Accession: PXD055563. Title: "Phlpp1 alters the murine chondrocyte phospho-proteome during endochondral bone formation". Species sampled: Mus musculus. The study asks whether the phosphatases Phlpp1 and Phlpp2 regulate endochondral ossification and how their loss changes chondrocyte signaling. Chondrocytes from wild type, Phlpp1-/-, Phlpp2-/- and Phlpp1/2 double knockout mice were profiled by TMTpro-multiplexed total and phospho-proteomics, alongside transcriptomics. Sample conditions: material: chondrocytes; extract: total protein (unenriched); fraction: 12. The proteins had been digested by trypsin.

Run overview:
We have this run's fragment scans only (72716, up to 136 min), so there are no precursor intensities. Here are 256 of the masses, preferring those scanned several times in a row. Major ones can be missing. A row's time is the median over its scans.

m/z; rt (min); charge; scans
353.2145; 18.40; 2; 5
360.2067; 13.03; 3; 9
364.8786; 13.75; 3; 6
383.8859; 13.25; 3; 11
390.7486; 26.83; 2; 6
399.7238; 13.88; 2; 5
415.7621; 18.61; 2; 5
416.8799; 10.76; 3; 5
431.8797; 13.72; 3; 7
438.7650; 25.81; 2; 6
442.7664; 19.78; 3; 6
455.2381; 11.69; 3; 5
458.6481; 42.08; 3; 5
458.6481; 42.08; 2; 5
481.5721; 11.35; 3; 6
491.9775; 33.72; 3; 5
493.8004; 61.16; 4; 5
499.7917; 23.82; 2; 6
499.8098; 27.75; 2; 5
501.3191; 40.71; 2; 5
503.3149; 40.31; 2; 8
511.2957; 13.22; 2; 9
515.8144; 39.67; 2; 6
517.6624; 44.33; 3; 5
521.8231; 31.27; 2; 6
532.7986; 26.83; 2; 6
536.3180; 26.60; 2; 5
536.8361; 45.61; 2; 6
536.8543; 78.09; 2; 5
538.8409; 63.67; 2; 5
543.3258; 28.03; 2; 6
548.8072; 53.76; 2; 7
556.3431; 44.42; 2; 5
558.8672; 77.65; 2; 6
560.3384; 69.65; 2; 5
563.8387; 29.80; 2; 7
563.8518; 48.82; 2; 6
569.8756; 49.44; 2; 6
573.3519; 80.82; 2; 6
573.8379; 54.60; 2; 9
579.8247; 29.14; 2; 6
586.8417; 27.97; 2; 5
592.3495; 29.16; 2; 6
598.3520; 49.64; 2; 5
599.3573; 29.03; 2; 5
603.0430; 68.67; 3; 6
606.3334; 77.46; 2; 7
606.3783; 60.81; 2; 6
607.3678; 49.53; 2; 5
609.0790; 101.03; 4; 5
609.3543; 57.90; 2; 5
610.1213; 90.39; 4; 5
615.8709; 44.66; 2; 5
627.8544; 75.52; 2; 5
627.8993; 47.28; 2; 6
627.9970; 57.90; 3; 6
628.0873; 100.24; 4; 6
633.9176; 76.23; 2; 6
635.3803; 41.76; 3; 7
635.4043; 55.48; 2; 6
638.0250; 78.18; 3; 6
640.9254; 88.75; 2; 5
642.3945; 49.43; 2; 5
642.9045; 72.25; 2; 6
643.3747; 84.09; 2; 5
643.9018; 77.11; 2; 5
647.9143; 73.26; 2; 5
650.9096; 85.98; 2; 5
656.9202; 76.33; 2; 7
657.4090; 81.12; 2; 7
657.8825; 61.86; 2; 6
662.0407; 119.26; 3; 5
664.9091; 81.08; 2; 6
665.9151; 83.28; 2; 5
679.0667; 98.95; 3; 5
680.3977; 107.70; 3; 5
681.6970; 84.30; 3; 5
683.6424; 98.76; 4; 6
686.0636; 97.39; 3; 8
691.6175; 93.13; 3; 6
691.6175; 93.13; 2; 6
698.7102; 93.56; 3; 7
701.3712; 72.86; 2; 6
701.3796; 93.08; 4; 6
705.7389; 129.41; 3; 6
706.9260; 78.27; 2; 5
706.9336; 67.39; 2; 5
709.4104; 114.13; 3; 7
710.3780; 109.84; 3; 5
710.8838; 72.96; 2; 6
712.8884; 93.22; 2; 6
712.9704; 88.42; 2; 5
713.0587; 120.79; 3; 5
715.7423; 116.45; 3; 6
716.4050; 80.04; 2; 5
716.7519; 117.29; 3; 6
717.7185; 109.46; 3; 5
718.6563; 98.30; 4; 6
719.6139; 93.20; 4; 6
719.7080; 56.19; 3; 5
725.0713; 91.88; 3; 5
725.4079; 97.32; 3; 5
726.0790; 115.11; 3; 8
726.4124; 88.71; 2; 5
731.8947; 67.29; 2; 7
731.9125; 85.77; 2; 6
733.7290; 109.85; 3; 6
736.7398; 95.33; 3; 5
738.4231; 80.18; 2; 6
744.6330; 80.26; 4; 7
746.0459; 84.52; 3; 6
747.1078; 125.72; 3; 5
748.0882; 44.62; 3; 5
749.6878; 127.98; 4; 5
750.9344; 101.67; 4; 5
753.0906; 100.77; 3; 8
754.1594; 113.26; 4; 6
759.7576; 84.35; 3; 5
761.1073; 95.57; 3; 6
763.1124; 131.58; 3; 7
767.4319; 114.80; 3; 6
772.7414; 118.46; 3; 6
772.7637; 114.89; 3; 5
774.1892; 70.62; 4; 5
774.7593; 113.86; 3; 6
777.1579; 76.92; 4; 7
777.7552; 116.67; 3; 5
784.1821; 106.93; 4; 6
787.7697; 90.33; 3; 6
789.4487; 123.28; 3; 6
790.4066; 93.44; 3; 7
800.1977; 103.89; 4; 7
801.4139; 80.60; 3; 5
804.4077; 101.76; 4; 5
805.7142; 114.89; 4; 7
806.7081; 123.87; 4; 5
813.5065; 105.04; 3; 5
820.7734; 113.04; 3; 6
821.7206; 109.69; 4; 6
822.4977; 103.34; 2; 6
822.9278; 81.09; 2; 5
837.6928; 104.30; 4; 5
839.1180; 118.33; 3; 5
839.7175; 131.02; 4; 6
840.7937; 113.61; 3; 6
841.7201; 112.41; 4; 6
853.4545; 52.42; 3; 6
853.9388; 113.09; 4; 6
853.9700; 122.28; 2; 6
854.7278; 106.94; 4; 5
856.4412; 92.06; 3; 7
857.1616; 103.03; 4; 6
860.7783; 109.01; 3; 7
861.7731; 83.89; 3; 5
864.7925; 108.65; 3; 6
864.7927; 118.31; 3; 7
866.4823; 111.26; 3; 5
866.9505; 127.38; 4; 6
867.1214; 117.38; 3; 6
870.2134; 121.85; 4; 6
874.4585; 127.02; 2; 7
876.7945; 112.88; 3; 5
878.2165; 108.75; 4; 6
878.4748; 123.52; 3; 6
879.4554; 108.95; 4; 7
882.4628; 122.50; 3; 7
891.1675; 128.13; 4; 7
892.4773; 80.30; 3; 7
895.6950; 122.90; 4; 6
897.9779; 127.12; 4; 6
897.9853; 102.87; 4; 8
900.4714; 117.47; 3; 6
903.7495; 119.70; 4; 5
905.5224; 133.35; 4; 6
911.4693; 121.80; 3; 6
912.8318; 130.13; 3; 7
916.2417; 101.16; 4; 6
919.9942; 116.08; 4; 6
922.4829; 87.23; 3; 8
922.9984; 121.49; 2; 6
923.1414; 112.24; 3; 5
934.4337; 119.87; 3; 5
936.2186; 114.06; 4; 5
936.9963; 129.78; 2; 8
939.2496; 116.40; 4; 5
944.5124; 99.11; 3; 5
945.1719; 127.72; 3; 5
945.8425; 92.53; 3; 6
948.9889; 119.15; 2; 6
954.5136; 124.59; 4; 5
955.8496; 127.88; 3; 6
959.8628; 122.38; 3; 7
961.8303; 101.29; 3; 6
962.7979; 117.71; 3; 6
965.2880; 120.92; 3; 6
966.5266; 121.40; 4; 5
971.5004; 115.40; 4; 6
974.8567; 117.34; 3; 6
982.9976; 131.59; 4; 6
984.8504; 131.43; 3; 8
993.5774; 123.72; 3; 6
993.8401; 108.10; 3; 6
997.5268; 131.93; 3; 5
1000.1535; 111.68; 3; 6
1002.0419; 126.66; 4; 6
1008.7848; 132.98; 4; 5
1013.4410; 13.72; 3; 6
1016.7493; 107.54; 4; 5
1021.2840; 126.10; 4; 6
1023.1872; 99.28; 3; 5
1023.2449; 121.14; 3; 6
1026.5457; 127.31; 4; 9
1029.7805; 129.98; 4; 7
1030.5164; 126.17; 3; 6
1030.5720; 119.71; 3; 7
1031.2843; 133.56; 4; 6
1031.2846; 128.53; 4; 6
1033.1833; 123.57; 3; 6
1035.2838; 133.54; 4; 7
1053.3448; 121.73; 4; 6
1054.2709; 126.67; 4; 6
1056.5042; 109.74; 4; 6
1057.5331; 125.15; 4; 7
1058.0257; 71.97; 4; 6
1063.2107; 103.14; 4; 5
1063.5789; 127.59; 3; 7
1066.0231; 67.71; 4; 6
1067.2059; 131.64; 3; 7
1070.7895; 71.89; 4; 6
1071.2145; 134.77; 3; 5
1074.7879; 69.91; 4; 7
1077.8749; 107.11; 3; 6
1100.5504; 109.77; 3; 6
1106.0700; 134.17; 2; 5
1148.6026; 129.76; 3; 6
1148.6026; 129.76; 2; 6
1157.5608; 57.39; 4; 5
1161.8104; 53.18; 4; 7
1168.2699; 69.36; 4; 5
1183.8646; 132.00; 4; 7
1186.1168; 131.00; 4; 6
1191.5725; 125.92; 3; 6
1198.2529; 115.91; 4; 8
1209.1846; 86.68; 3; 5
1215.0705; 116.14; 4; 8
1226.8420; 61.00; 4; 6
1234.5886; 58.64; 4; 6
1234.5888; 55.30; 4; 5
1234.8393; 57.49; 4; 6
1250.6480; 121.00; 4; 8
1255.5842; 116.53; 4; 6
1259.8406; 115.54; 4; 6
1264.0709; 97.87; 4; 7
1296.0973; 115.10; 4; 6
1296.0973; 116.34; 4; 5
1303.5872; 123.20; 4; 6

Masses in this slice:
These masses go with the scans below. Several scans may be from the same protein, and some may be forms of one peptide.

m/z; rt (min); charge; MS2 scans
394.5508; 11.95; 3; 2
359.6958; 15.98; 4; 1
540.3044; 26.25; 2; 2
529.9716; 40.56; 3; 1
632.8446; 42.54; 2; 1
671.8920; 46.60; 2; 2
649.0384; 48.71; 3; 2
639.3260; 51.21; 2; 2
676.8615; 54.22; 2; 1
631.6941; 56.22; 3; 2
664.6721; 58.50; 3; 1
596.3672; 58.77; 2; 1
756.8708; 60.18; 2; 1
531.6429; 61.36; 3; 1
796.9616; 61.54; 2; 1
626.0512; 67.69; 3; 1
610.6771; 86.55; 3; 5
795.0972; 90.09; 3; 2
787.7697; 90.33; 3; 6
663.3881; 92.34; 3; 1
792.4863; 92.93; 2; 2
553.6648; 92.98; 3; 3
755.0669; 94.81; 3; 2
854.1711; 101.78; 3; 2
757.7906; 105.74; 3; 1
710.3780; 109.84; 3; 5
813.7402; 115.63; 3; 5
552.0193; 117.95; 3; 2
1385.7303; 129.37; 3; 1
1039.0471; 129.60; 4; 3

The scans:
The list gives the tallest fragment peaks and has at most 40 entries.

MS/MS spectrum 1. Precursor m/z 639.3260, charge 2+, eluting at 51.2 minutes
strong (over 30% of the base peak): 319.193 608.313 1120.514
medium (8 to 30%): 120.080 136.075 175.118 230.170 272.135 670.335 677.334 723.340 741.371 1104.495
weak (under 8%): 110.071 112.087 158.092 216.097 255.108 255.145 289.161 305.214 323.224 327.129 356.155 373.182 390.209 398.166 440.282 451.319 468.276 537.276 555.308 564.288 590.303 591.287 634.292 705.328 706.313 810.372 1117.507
Candidate peptides:
* [TMTpro]-YSN[Deamidated]AFTNR | 99%
Peak labels:
y5	608.313
y1	175.118
b3	670.335
b4	741.371
imm F	120.080
y6	723.340
y2-NH3	272.135
imm Y	136.075
y3-NH3	373.182
tag ion	305.214
b1	468.276
y5-NH3	591.287
y1-NH3	158.092
y6-H2O	705.328
y4	537.276
y2	289.161
y7	810.372
y5-H2O	590.303
a1	440.282
y6-NH3	706.313
b2	555.308
y3	390.209
imm R-NH3	112.087
int. TN	216.097

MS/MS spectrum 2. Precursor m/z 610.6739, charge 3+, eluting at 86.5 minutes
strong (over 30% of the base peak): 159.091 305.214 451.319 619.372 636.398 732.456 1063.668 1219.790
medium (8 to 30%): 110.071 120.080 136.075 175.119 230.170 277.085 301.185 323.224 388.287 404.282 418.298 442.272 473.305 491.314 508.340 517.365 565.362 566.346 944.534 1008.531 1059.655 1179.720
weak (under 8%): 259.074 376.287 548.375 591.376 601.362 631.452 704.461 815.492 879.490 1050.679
Candidate peptides:
* [TMTpro]-VSQLM[Oxidation]EWANK[TMTpro] | 99%
Peak labels:
b3	619.372
y1	451.319
b4	732.456
imm W	159.091
y3	636.398
tag ion	305.214
y2	565.362
b1	404.282
b6-CH4SO	944.534
b6	1008.531
b2	491.314
b2-H2O	473.305
int. M[Oxidation]E	277.085
a3	591.376
b5-CH4SO	815.492
b5	879.490
a1	376.287
b3-H2O	601.362
a4	704.461
int. M[Oxidation]E-H2O	259.074

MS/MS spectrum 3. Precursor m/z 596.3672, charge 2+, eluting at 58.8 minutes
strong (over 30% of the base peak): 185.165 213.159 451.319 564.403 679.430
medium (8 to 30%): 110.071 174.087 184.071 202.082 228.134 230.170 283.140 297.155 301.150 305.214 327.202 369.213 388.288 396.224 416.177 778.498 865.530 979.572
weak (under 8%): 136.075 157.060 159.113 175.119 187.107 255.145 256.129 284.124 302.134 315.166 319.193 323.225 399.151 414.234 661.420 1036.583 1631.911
Candidate peptides:
* VINSVDIK[TMTpro] | 99%
Peak labels:
y1	451.319
y3	679.430
a2	185.165
y2	564.403
b2	213.159
int. NS	202.082
tag ion	305.214
y4	778.498
b4-H2O	396.224
int. NSV-H2O	283.140
b3	327.202
y5	865.530
int. NSV	301.150
int. NS-CO	174.087
int. NS-H2O	184.071
int. IN	228.134
int. INS-H2O	297.155
int. NSVD	416.177
y6	979.572
b4	414.234
int. SVD-H2O	284.124
int. SVD	302.134
int. SV-CO	159.113
int. INS	315.166
int. SV	187.107
y3-H2O	661.420

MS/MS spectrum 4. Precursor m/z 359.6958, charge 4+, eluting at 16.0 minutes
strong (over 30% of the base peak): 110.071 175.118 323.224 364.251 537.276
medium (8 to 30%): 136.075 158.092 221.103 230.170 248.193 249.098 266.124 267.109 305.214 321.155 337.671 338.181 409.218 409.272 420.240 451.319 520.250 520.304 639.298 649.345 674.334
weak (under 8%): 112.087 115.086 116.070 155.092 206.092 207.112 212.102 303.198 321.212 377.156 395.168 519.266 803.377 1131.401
Candidate peptides:
* [TMTpro]-LSQEHQAYR | 99%
Peak labels:
imm H	110.071
y4	537.276
y1	175.118
tag ion	305.214
y3	409.218
y5	674.334
imm Y	136.075
y4-NH3	520.250
y1-NH3	158.092
y2-NH3	321.155
int. EH-H2O	249.098
y2	338.181
int. HQ	266.124
int. EH	267.109
y5 2+	337.671
y4-H2O	519.266
y6	803.377
imm R-NH3	112.087
int. QEH-H2O	377.156
int. QEH	395.168

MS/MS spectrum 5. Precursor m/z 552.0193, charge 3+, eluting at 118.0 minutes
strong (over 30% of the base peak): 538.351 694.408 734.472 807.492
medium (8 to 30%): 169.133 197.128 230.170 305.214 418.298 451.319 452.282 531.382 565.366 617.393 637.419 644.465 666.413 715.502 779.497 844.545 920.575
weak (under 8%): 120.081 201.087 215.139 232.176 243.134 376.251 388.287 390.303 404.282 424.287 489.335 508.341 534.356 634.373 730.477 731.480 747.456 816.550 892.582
Candidate peptides:
* [TMTpro]-FLELLPVSK[TMTpro] | 99%
Peak labels:
b3	694.408
y2	538.351
b4	807.492
y4	734.472
int. PV-CO	169.133
b1	452.282
y1	451.319
b2	565.366
y3	637.419
tag ion	305.214
a3	666.413
b5	920.575
a4	779.497
int. PV	197.128
imm F	120.081
int. LE	243.134
a5	892.582
int. LE-CO	215.139

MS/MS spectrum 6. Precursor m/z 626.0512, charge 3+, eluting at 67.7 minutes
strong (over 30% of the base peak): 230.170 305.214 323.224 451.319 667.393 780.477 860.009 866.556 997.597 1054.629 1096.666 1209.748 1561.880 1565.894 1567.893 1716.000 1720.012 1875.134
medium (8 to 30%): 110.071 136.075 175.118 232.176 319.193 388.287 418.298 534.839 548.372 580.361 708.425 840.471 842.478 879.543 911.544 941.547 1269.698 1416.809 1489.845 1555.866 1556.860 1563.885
Candidate peptides:
* [TMTpro]-K[TMTpro]EMVLSEK[TMTpro] | 99%
Peak labels:
y1	451.319
b4	1096.666
b3	997.597
tag ion	305.214
y3	667.393
y4	780.477
b2	866.556
b5	1209.748
y2	580.361
y5	879.543

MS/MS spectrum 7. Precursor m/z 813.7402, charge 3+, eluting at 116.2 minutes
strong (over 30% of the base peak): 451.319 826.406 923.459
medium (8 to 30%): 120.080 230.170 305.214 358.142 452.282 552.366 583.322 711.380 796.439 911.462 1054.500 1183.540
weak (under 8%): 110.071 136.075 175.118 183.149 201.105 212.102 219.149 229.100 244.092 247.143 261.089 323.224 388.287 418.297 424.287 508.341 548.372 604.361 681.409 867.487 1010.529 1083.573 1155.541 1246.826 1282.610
Candidate peptides:
* [TMTpro]-FMQDPMEVFVDDETK[TMTpro] | 99%
Peak labels:
b4	826.406
b5	923.459
y1	451.319
y2	552.366
int. PME	358.142
b1	452.282
b7	1183.540
imm F	120.080
y5	911.462
b3	711.380
b2	583.322
tag ion	305.214
b6	1054.500
y4	796.439
y6	1010.529
int. PM-CO	201.105
int. VF-CO	219.149
int. PM	229.100
y3	681.409
b8	1282.610
int. QD	244.092
int. VF	247.143
int. ME	261.089
a1	424.287
a7	1155.541

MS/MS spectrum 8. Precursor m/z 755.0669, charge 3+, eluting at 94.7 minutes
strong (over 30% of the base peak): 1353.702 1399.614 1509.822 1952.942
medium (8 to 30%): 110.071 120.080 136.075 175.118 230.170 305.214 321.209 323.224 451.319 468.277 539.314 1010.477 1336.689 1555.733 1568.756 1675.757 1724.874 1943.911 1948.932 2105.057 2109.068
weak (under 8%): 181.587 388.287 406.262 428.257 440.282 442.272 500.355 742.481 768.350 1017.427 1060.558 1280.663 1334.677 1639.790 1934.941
Candidate peptides:
* [TMTpro]-YAPSGFYIASGDISGK[TMTpro] with a sodium ion in place of a proton (+21.982 Da) (unlocalised) | 40%
Peak labels:
y1	451.319
tag ion	305.214
b1	468.277
y14	1724.874
imm Y	136.075
imm F	120.080
b2	539.314
b12	1555.733
a1	440.282
y8	1060.558

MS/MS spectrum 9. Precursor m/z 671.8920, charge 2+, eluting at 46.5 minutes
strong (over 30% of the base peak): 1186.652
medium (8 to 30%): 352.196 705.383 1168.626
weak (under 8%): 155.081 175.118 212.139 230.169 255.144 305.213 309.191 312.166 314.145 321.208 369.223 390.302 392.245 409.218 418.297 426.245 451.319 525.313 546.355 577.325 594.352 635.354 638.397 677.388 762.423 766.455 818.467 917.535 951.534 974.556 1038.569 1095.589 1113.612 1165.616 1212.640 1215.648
Candidate peptides:
* [TMTpro]-SGQQIVGPPR | 99%
Peak labels:
b4	705.383
y3-NH3	352.196
y4	426.245
y4-NH3	409.218
tag ion	305.213
b5	818.467
y3	369.223
b3	577.325
y2-NH3	255.144
y5	525.313
y9	951.534
y1	175.118
b6	917.535
int. GQQ	314.145
b7	974.556
b1	392.245
y6	638.397
a4	677.388
y7	766.455

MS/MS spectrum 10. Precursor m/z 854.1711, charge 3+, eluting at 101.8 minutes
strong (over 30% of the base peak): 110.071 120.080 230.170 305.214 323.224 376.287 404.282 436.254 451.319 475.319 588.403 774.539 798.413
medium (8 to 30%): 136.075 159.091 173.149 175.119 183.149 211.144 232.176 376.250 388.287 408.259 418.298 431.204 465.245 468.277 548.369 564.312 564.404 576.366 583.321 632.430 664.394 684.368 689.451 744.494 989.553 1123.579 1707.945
Candidate peptides:
* [TMTpro]-MFTNPLDSSGK[TMTpro]PLLK[TMTpro] | 99%
Peak labels:
tag ion	305.214
y1	451.319
y4	774.539
b4	798.413
b1	436.254
imm F	120.080
y2	564.404
a1	408.259
b2	583.321
b3	684.368
b7	1123.579
int. SSGK[TMTpro]	664.394
y6 2+	632.430

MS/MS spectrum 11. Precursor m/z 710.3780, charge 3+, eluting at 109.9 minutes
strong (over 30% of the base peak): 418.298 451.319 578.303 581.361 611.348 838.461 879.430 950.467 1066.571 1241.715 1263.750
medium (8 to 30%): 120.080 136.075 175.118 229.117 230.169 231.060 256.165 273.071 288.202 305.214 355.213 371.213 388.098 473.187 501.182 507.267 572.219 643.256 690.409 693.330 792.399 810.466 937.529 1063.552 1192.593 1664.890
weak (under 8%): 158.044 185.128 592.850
Candidate peptides:
* [TMTpro]-LYQEVEIASVDAFQGR | 99%
Peak labels:
b4	838.461
b6	1066.571
y9	950.467
y5	578.303
y8	879.430
b2	581.361
b1	418.298
y6	693.330
b5	937.529
imm F	120.080
y10	1063.552
tag ion	305.214
imm Y	136.075
y11	1192.593
y7	792.399
y1	175.118
y4	507.267
int. EV	229.117
a4	810.466
int. IA	185.128

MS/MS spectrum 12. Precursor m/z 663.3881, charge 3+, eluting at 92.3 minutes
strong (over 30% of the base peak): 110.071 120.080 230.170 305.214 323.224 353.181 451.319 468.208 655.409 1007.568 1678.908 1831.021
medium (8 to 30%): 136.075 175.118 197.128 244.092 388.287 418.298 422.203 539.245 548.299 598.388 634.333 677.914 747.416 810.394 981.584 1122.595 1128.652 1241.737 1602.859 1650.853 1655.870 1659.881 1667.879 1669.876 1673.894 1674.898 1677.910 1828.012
Candidate peptides:
* [TMTpro]-EK[TMTpro]DFIILSC[Carbamidomethyl]VR | 99%
Peak labels:
y8	1007.568
imm F	120.080
tag ion	305.214
y1	175.118
b5	1241.737
b3	981.584
b4	1128.652
b6 2+	677.914
y6	747.416
y9	1122.595
y5	634.333

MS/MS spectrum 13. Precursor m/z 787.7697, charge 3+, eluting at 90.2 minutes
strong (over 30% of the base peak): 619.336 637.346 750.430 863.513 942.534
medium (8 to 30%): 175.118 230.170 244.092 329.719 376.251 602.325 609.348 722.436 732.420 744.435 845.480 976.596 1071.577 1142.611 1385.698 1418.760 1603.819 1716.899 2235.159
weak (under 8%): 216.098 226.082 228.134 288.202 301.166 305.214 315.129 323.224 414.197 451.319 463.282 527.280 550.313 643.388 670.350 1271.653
Candidate peptides:
* [TMTpro]-ASSSILINEAEPTTNIQIR | 99%
Peak labels:
y8	942.534
b5	750.430
b4	637.346
b6	863.513
b4-H2O	619.336
y10	1142.611
b5-H2O	732.420
y6	744.435
a5	722.436
b1	376.251
y9	1071.577
y7	845.480
y1	175.118
int. NE	244.092
a4	609.348
y12	1385.698
b7	976.596
y5	643.388
int. PTTN	414.197
int. NE-H2O	226.082
y11	1271.653
b3	550.313
int. PTTNI	527.280
int. NEA	315.129
b2	463.282
int. TN	216.098
int. IN	228.134
tag ion	305.214
y2	288.202

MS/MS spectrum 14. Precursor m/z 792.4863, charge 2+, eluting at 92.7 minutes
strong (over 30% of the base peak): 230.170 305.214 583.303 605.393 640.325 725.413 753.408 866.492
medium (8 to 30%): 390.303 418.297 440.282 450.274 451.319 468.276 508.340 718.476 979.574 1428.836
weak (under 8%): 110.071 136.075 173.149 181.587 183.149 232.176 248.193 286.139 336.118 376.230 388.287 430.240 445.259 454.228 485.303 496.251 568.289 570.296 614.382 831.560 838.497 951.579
Candidate peptides:
* [TMTpro]-YDGIILPGK[TMTpro] | 99%
Peak labels:
y3	605.393
b4	753.408
b3	640.325
a4	725.413
b5	866.492
b2	583.303
tag ion	305.214
y1	451.319
b1	468.276
y4	718.476
b6	979.574
a1	440.282
y2	508.340
int. DGI	286.139
a5	838.497
imm Y	136.075
y5	831.560
a6	951.579

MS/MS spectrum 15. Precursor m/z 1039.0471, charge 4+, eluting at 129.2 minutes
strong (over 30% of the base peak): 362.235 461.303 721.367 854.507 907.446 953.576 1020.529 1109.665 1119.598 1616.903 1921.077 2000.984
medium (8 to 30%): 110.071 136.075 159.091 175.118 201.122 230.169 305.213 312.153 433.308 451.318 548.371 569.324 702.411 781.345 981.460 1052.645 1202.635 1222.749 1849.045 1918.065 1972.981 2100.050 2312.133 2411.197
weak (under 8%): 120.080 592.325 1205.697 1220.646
Candidate peptides:
* [TMTpro]-TGEEWLVTVQDTEAHVPDVYEEVLGVVPITTLGPR | 90%
Peak labels:
y8	854.507
b5	907.446
y11	1109.665
b6	1020.529
b4	721.367
y9	953.576
b15	2000.984
b7	1119.598
b16	2100.050
y12	1222.749
imm W	159.091
b18	2312.133
b8-H2O	1202.635
y10	1052.645
imm Y	136.075
imm H	110.071
a15	1972.981
b19	2411.197
tag ion	305.213
int. VPD	312.153
y1	175.118
int. VT	201.122
b3	592.325
b8	1220.646

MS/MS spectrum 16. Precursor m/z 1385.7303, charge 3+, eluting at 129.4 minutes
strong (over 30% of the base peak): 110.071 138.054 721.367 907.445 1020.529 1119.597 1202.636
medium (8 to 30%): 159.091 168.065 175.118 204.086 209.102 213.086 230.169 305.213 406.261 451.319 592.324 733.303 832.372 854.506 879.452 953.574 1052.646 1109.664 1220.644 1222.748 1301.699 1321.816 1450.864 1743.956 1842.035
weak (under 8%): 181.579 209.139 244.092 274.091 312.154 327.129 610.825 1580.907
Candidate peptides:
* [TMTpro]-TGEEWLVTVQDTEAHVPDVYEEVLGVVPITTLGPR selected as M+2 | 90%
Peak labels:
b6	1020.529
b5	907.445
b4	721.367
b7	1119.597
imm H	110.071
b8-H2O	1202.636
y11	1109.664
y8	854.506
b8	1220.644
y12	1222.748
int. PDVYEE	733.303
a5	879.452
imm W	159.091
b3	592.324
y13	1321.816
tag ion	305.213
b9-H2O	1301.699
int. PD	213.086
y14	1450.864
int. AH	209.102
y1	175.118
y17	1842.035
y9	953.574
b1	406.261
y10	1052.646
int. VPD	312.154
int. QD	244.092

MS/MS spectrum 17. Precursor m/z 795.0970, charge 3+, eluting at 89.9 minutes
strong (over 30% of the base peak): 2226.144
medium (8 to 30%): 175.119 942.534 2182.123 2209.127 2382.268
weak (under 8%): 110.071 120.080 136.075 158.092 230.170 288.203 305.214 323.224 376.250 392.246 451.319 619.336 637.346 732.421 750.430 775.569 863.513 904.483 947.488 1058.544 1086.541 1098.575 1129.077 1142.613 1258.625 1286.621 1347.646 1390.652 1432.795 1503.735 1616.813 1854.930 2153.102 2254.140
Against scan 13, this peptide measures about 21.98 Da heavier. Shared peaks include that scan's b1, b4, b5, b6, y1, y2, y8 and y10.
Candidate peptides:
* [TMTpro]-ASSSILINEAEPTTNIQIR, carrying a sodium ion in place of a proton (+21.982 Da) at an undetermined site | 90%
Peak labels:
y1	175.119
y8	942.534
b5	750.430
b15	1854.930
y10	1142.613
tag ion	305.214
b4	637.346
y12-NH3	1390.652
b5-H2O	732.421
b6	863.513
y14-NH3	1616.813
y13-NH3	1503.735
y1-NH3	158.092
b4-H2O	619.336
y2	288.203
b1	376.250

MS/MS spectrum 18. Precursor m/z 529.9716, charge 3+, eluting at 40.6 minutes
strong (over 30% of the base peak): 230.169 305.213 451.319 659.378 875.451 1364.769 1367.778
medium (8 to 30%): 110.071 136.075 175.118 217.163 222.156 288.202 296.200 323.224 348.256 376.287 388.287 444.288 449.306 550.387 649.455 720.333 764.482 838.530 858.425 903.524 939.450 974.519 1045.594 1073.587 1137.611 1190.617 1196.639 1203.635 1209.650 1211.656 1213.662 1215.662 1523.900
Candidate peptides:
* [TMTpro]-RM[Oxidation]DTDVVK[TMTpro] | 99%
Peak labels:
b5-CH4SO	875.451
y1	451.319
tag ion	305.213
b3-CH4SO	659.378
y2	550.387
b5	939.450
y3	649.455
b6-CH4SO	974.519
b7-CH4SO	1073.587
y4	764.482

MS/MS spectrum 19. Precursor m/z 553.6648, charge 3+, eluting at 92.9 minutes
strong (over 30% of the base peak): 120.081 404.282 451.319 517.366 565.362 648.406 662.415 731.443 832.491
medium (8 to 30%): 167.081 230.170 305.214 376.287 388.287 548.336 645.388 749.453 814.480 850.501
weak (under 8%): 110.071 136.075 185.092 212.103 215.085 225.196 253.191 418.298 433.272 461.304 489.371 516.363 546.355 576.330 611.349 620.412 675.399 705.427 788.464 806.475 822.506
Candidate peptides:
* [TMTpro]-VLMTTFPNK[TMTpro] | 99%
Peak labels:
b2	517.366
y3	662.415
imm F	120.081
b1	404.282
y2	565.362
y1	451.319
b3	648.406
b5-H2O	832.491
b4-H2O	731.443
tag ion	305.214
b4	749.453
a1	376.287
y3-NH3	645.388
b5	850.501
y2-NH3	548.336
int. PN	212.103
a3	620.412
a5	822.506
a2	489.371

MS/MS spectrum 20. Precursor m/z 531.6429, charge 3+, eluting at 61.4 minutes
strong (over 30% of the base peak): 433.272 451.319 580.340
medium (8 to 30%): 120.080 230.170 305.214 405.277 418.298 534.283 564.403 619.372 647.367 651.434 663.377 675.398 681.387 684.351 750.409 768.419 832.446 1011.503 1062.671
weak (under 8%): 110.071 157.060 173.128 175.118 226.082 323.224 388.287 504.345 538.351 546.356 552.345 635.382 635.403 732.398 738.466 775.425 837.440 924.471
Candidate peptides:
* [TMTpro]-QFTSSSSIK[TMTpro] | 99%
Peak labels:
y1	451.319
b1	433.272
b2	580.340
b3	681.387
imm F	120.080
b4-H2O	750.409
y2	564.403
tag ion	305.214
b3-H2O	663.377
y3	651.434
b4	768.419
b7-H2O	1011.503
a1	405.277
a2	552.345
y4	738.466
b5-H2O	837.440
b6-H2O	924.471

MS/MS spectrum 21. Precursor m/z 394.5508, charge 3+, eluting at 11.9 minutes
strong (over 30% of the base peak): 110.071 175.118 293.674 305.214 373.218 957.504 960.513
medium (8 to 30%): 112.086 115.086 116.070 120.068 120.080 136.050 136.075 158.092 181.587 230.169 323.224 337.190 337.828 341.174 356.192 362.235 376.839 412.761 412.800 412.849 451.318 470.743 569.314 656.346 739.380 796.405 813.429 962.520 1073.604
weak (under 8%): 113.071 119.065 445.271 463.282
Candidate peptides:
* [TMTpro]-GM[Oxidation]SGRPTR | 99%
Peak labels:
y1	175.118
y3	373.218
tag ion	305.214
y5 2+	293.674
b1	362.235
y6 2+	337.190
y1-NH3	158.092
y6-NH3	656.346
y3-NH3	356.192
imm R-NH3	112.086
y5-NH3	569.314
b2-CH4SO	445.271

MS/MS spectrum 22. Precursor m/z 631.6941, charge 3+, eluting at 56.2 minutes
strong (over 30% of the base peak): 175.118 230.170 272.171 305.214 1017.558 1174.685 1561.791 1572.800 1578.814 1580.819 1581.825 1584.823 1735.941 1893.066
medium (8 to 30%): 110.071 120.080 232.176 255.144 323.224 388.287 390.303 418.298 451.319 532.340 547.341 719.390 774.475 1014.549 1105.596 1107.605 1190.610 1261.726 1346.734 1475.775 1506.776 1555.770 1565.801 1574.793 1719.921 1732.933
Candidate peptides:
* [TMTpro]-IEGDNENK[TMTpro]LPR | 99%
Peak labels:
tag ion	305.214
y1	175.118
y7	1174.685
y2	272.171
p	1893.066
b1	418.298
y10	1475.775
b4	719.390
a1	390.303
b2	547.341
y9	1346.734
y2-NH3	255.144

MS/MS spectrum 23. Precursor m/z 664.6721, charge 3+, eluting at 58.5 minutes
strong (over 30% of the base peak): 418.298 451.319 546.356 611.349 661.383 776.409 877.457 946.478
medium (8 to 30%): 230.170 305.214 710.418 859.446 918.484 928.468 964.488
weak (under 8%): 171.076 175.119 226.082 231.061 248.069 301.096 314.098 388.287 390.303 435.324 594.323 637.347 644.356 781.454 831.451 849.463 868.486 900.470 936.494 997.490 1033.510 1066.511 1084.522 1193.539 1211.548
Candidate peptides:
* [TMTpro]-LQDDTSC[Carbamidomethyl]SAVC[Carbamidomethyl]K[TMTpro] | 99%
Peak labels:
y2	611.349
b4	776.409
b5	877.457
y1	451.319
b1	418.298
b2	546.356
b6-H2O	946.478
b3	661.383
y3	710.418
b5-H2O	859.446
tag ion	305.214
b6	964.488
y4	781.454
a5	849.463
a1	390.303
y5	868.486
b8-H2O	1193.539
b3-NH3	644.356
y2-NH3	594.323
int. DD	231.061
a6	936.494
b8	1211.548
int. SC[Carbamidomethyl]	248.069

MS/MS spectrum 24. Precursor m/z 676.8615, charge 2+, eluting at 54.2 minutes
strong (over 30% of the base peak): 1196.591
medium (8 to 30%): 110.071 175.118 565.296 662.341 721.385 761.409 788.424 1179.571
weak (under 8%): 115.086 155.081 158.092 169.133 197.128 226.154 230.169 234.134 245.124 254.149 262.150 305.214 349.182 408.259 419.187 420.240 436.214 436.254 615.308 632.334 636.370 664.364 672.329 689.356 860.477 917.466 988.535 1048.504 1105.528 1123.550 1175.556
Candidate peptides:
* [TMTpro]-MEVGPVSSSR | 99%
Peak labels:
b4	721.385
y8	788.424
y1	175.118
b2	565.296
y7	689.356
b1	436.254
y7-NH3	672.329
tag ion	305.214
b3	664.364
y2-NH3	245.124
y1-NH3	158.092
y6	632.334
y9	917.466
y2	262.150
a1	408.259
int. VGP	254.149
y4-NH3	419.187
y4	436.214
y6-NH3	615.308
a3	636.370
y3	349.182

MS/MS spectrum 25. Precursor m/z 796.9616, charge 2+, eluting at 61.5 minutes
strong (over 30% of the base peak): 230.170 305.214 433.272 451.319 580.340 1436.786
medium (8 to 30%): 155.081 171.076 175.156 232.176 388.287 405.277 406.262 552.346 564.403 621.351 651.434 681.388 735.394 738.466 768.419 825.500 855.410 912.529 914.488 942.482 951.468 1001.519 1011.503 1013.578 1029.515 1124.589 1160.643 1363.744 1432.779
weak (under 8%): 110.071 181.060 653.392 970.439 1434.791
Same neutral mass as scan 20, in a different charge state and at about the same time. Shared peaks include that scan's b1, b2, b3, b4, y1, y2, y3 and y4.
Candidate peptides:
* [TMTpro]-QFTSSSSIK[TMTpro] | 99%
Peak labels:
b1	433.272
y1	451.319
tag ion	305.214
b2	580.340
b3	681.388
a1	405.277
a2	552.346
b7	1029.515
y6	912.529
y3	651.434
y2	564.403
y4	738.466
y5	825.500
b4	768.419
b7-H2O	1011.503
y7	1013.578
a7	1001.519
b6	942.482
y8	1160.643
b8-H2O	1124.589
a6	914.488
a3	653.392

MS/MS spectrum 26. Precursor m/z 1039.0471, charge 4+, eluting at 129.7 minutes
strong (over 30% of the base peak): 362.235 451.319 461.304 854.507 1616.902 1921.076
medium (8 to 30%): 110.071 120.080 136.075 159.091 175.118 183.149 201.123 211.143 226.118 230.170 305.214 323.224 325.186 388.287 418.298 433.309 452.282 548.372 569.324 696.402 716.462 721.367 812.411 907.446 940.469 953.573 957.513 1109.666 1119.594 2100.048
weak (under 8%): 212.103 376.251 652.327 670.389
Same precursor as scan 15 and at about the same time. Shared peaks include scan 15's b4, b5, b7, b16, y1, y8, y9 and y11.
Candidate peptides:
* [TMTpro]-TGEEWLVTVQDTEAHVPDVYEEVLGVVPITTLGPR | 60%
Peak labels:
y8	854.507
b5	907.446
y11	1109.666
b4	721.367
imm W	159.091
imm Y	136.075
imm H	110.071
tag ion	305.214
y1	175.118
y9	953.573
b16	2100.048
b7	1119.594

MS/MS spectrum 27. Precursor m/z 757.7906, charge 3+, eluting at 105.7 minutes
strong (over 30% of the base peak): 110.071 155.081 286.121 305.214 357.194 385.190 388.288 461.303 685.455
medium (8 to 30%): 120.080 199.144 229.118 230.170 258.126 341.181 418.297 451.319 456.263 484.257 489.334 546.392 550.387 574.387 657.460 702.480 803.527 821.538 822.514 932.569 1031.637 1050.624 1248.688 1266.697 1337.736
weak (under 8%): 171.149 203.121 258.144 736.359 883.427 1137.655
Candidate peptides:
* [TMTpro]-IAPVHIDSEAISALVK[TMTpro] | 99%
Peak labels:
tag ion	305.214
b4	685.455
imm H	110.071
y1	451.319
b5	822.514
b7	1050.624
b2	489.334
b1	418.297
b10	1337.736
y5-H2O	803.527
b9	1266.697
y2	550.387
a4	657.460
y5	821.538
b9-H2O	1248.688
b8	1137.655

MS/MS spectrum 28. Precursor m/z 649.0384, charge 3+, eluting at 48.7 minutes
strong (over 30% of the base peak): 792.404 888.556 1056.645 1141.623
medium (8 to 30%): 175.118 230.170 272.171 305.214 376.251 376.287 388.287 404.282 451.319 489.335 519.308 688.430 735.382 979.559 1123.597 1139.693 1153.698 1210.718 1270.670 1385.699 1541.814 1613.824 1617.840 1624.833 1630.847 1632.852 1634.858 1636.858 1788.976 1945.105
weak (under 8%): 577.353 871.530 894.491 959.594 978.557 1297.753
Candidate peptides:
* [TMTpro]-VDESGPPAPSK[TMTpro]PR | 99%
Peak labels:
b5	792.404
y5	888.556
y7	1056.645
tag ion	305.214
p	1945.105
b2	519.308
b1	404.282
y8	1153.698
y9	1210.718
y2	272.171
b4	735.382
a1	376.287
y12	1541.814
int. APSK[TMTpro]	688.430
y1	175.118
y10	1297.753
y8 2+	577.353
y5-NH3	871.530
y6	959.594

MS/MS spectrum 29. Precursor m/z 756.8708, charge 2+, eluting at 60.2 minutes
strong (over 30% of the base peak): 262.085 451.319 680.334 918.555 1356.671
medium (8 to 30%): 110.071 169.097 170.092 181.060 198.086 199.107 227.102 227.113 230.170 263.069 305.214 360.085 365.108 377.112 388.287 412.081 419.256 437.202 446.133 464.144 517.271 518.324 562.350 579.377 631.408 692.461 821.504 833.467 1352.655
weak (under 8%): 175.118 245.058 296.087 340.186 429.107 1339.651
Candidate peptides:
* NM[Oxidation]DSMPELQK[TMTpro] | 99%
Peak labels:
y1	451.319
y5	918.555
b2	262.085
y2	579.377
tag ion	305.214
b4-H2O	446.133
y3	692.461
b4	464.144
b3	377.112
y2-NH3	562.350
b3-NH3	360.085
y4	821.504
b2-CH4SO	198.086
int. PEL	340.186
b2-NH3	245.058

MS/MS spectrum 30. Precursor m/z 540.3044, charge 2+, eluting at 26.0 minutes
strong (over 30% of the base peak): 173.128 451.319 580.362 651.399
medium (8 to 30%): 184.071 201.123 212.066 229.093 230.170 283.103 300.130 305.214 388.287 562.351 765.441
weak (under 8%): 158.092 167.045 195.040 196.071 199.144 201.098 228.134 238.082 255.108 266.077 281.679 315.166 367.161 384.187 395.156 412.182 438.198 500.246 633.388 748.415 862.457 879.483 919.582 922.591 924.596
Candidate peptides:
* SINNAEK[TMTpro] | 99%
Peak labels:
a2	173.128
y1	451.319
y2	580.362
y3	651.399
int. NN	229.093
y2-H2O	562.351
b2	201.123
int. NNA	300.130
tag ion	305.214
y4	765.441
b3	315.166
int. NN-CO	201.098
y5-NH3	862.457
b4-NH3	412.182
y4-NH3	748.415
b5	500.246
int. IN	228.134
y5	879.483
y3-H2O	633.388

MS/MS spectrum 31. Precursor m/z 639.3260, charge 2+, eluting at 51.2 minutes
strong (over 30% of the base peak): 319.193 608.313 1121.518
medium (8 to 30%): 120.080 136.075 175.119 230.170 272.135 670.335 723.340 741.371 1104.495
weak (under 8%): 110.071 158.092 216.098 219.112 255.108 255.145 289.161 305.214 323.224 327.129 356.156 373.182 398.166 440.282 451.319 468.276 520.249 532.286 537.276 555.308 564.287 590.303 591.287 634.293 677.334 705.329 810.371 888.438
The same precursor as scan 1 and at about the same time. Recurring here: that scan's b3, b4, y1, y2, y4, y5, y6 and y7.
Candidate peptides:
* [TMTpro]-YSN[Deamidated]AFTNR | 99%
Peak labels:
y5	608.313
y1	175.119
b3	670.335
b4	741.371
imm F	120.080
imm Y	136.075
y6	723.340
y2-NH3	272.135
y5-NH3	591.287
y1-NH3	158.092
tag ion	305.214
y3-NH3	373.182
b1	468.276
y6-H2O	705.329
y4	537.276
y4-NH3	520.249
y7	810.371
b5	888.438
int. TN	216.098
y2	289.161
y5-H2O	590.303
a1	440.282
int. AF	219.112
b2	555.308

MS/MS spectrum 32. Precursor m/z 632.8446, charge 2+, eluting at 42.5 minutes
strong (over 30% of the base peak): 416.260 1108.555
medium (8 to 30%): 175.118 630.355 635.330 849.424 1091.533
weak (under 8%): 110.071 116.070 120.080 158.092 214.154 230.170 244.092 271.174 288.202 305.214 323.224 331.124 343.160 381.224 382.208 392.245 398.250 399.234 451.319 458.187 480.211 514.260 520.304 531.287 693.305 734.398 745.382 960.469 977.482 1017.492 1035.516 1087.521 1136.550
Candidate peptides:
* [TMTpro]-SQDVDQLR | 99%
Peak labels:
y3	416.260
y5	630.355
y1	175.118
b3	635.330
b5	849.424
y1-NH3	158.092
int. QD	244.092
tag ion	305.214
y2-NH3	271.174
int. QDV	343.160
y2	288.202
b1	392.245
y3-NH3	399.234
y3-H2O	398.250
b6	977.482
b4	734.398
y4	531.287
y6	745.382
b2	520.304
y4-NH3	514.260
int. QDVD	458.187

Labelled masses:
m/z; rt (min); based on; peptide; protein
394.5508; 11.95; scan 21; [TMTpro]-GM[Oxidation]SGRPTR; Lap3
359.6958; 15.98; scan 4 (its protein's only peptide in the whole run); [TMTpro]-LSQEHQAYR; Nudt2 (rests on one peptide)
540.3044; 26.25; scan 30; SINNAEK[TMTpro]; Rps15a
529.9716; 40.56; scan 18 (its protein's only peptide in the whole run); [TMTpro]-RM[Oxidation]DTDVVK[TMTpro]; Ube2h (rests on one peptide)
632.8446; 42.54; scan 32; [TMTpro]-SQDVDQLR; Pds5a
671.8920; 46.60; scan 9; [TMTpro]-SGQQIVGPPR; Nsfl1c
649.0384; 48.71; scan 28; [TMTpro]-VDESGPPAPSK[TMTpro]PR; Pds5a
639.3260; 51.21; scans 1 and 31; [TMTpro]-YSN[Deamidated]AFTNR; Magt1
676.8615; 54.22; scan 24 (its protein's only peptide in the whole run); [TMTpro]-MEVGPVSSSR; Elp4 (rests on one peptide)
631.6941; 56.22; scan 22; [TMTpro]-IEGDNENK[TMTpro]LPR; Fxr1
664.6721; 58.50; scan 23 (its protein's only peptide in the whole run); [TMTpro]-LQDDTSC[Carbamidomethyl]SAVC[Carbamidomethyl]K[TMTpro]; Tspan31 (rests on one peptide)
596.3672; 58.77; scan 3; VINSVDIK[TMTpro]; Wdr1
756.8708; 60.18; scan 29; NM[Oxidation]DSMPELQK[TMTpro]; Upf1
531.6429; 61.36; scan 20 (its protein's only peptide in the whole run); [TMTpro]-QFTSSSSIK[TMTpro]; Krt17 (or a close relative), a contaminant (rests on one peptide)
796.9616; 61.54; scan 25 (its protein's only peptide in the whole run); [TMTpro]-QFTSSSSIK[TMTpro]; Krt17 (or a close relative), a contaminant (rests on one peptide)
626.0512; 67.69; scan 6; [TMTpro]-K[TMTpro]EMVLSEK[TMTpro]; Magt1
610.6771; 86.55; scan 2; [TMTpro]-VSQLM[Oxidation]EWANK[TMTpro]; Magt1
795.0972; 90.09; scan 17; [TMTpro]-ASSSILINEAEPTTNIQIR and a sodium ion in place of a proton (+21.982 Da), position not fixed by the fragments; Nsfl1c
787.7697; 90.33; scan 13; [TMTpro]-ASSSILINEAEPTTNIQIR; Nsfl1c
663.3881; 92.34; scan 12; [TMTpro]-EK[TMTpro]DFIILSC[Carbamidomethyl]VR; Upf1
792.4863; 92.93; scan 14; [TMTpro]-YDGIILPGK[TMTpro]; Rpl11
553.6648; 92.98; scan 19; [TMTpro]-VLMTTFPNK[TMTpro]; Nsfl1c
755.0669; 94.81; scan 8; [TMTpro]-YAPSGFYIASGDISGK[TMTpro] plus a sodium ion in place of a proton (+21.982 Da), site not determined (only a guess); Wdr1, if the peptide is right
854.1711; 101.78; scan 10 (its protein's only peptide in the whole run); [TMTpro]-MFTNPLDSSGK[TMTpro]PLLK[TMTpro]; Cmtr1 (rests on one peptide)
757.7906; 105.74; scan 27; [TMTpro]-IAPVHIDSEAISALVK[TMTpro]; Pds5a
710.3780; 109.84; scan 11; [TMTpro]-LYQEVEIASVDAFQGR; Upf1
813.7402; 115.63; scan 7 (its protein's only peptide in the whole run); [TMTpro]-FMQDPMEVFVDDETK[TMTpro]; Ddx39a (rests on one peptide)
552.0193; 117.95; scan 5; [TMTpro]-FLELLPVSK[TMTpro]; Med23
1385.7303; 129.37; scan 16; [TMTpro]-TGEEWLVTVQDTEAHVPDVYEEVLGVVPITTLGPR selected as M+2; Mvp
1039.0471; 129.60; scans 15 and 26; [TMTpro]-TGEEWLVTVQDTEAHVPDVYEEVLGVVPITTLGPR; Mvp

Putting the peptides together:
- Scans 1, 2, 6 and 31: 3 peptides of Dolichyl-diphosphooligosaccharide--protein glycosyltransferase subunit MAGT1 (Magt1, Q9CQY5). These scans cover residues 33-50 and 106-113 of its 335 residues.
- Scans 9, 13, 17 and 19: 3 peptides of NSFL1 cofactor p47 (Nsfl1c, Q9CZ44). These scans cover residues 102-111, 283-301 and 338-346 of its 370 residues.
- Scans 11, 12 and 29: 3 peptides of Regulator of nonsense transcripts 1 (Upf1, Q9EPU0). These scans cover residues 573-582 and 823-849 of its 1124 residues.
- Scans 27, 28 and 32: 3 peptides of Sister chromatid cohesion protein PDS5 homolog A (Pds5a, Q6A026). These scans cover residues 617-632, 1017-1024 and 1255-1267 of its 1332 residues.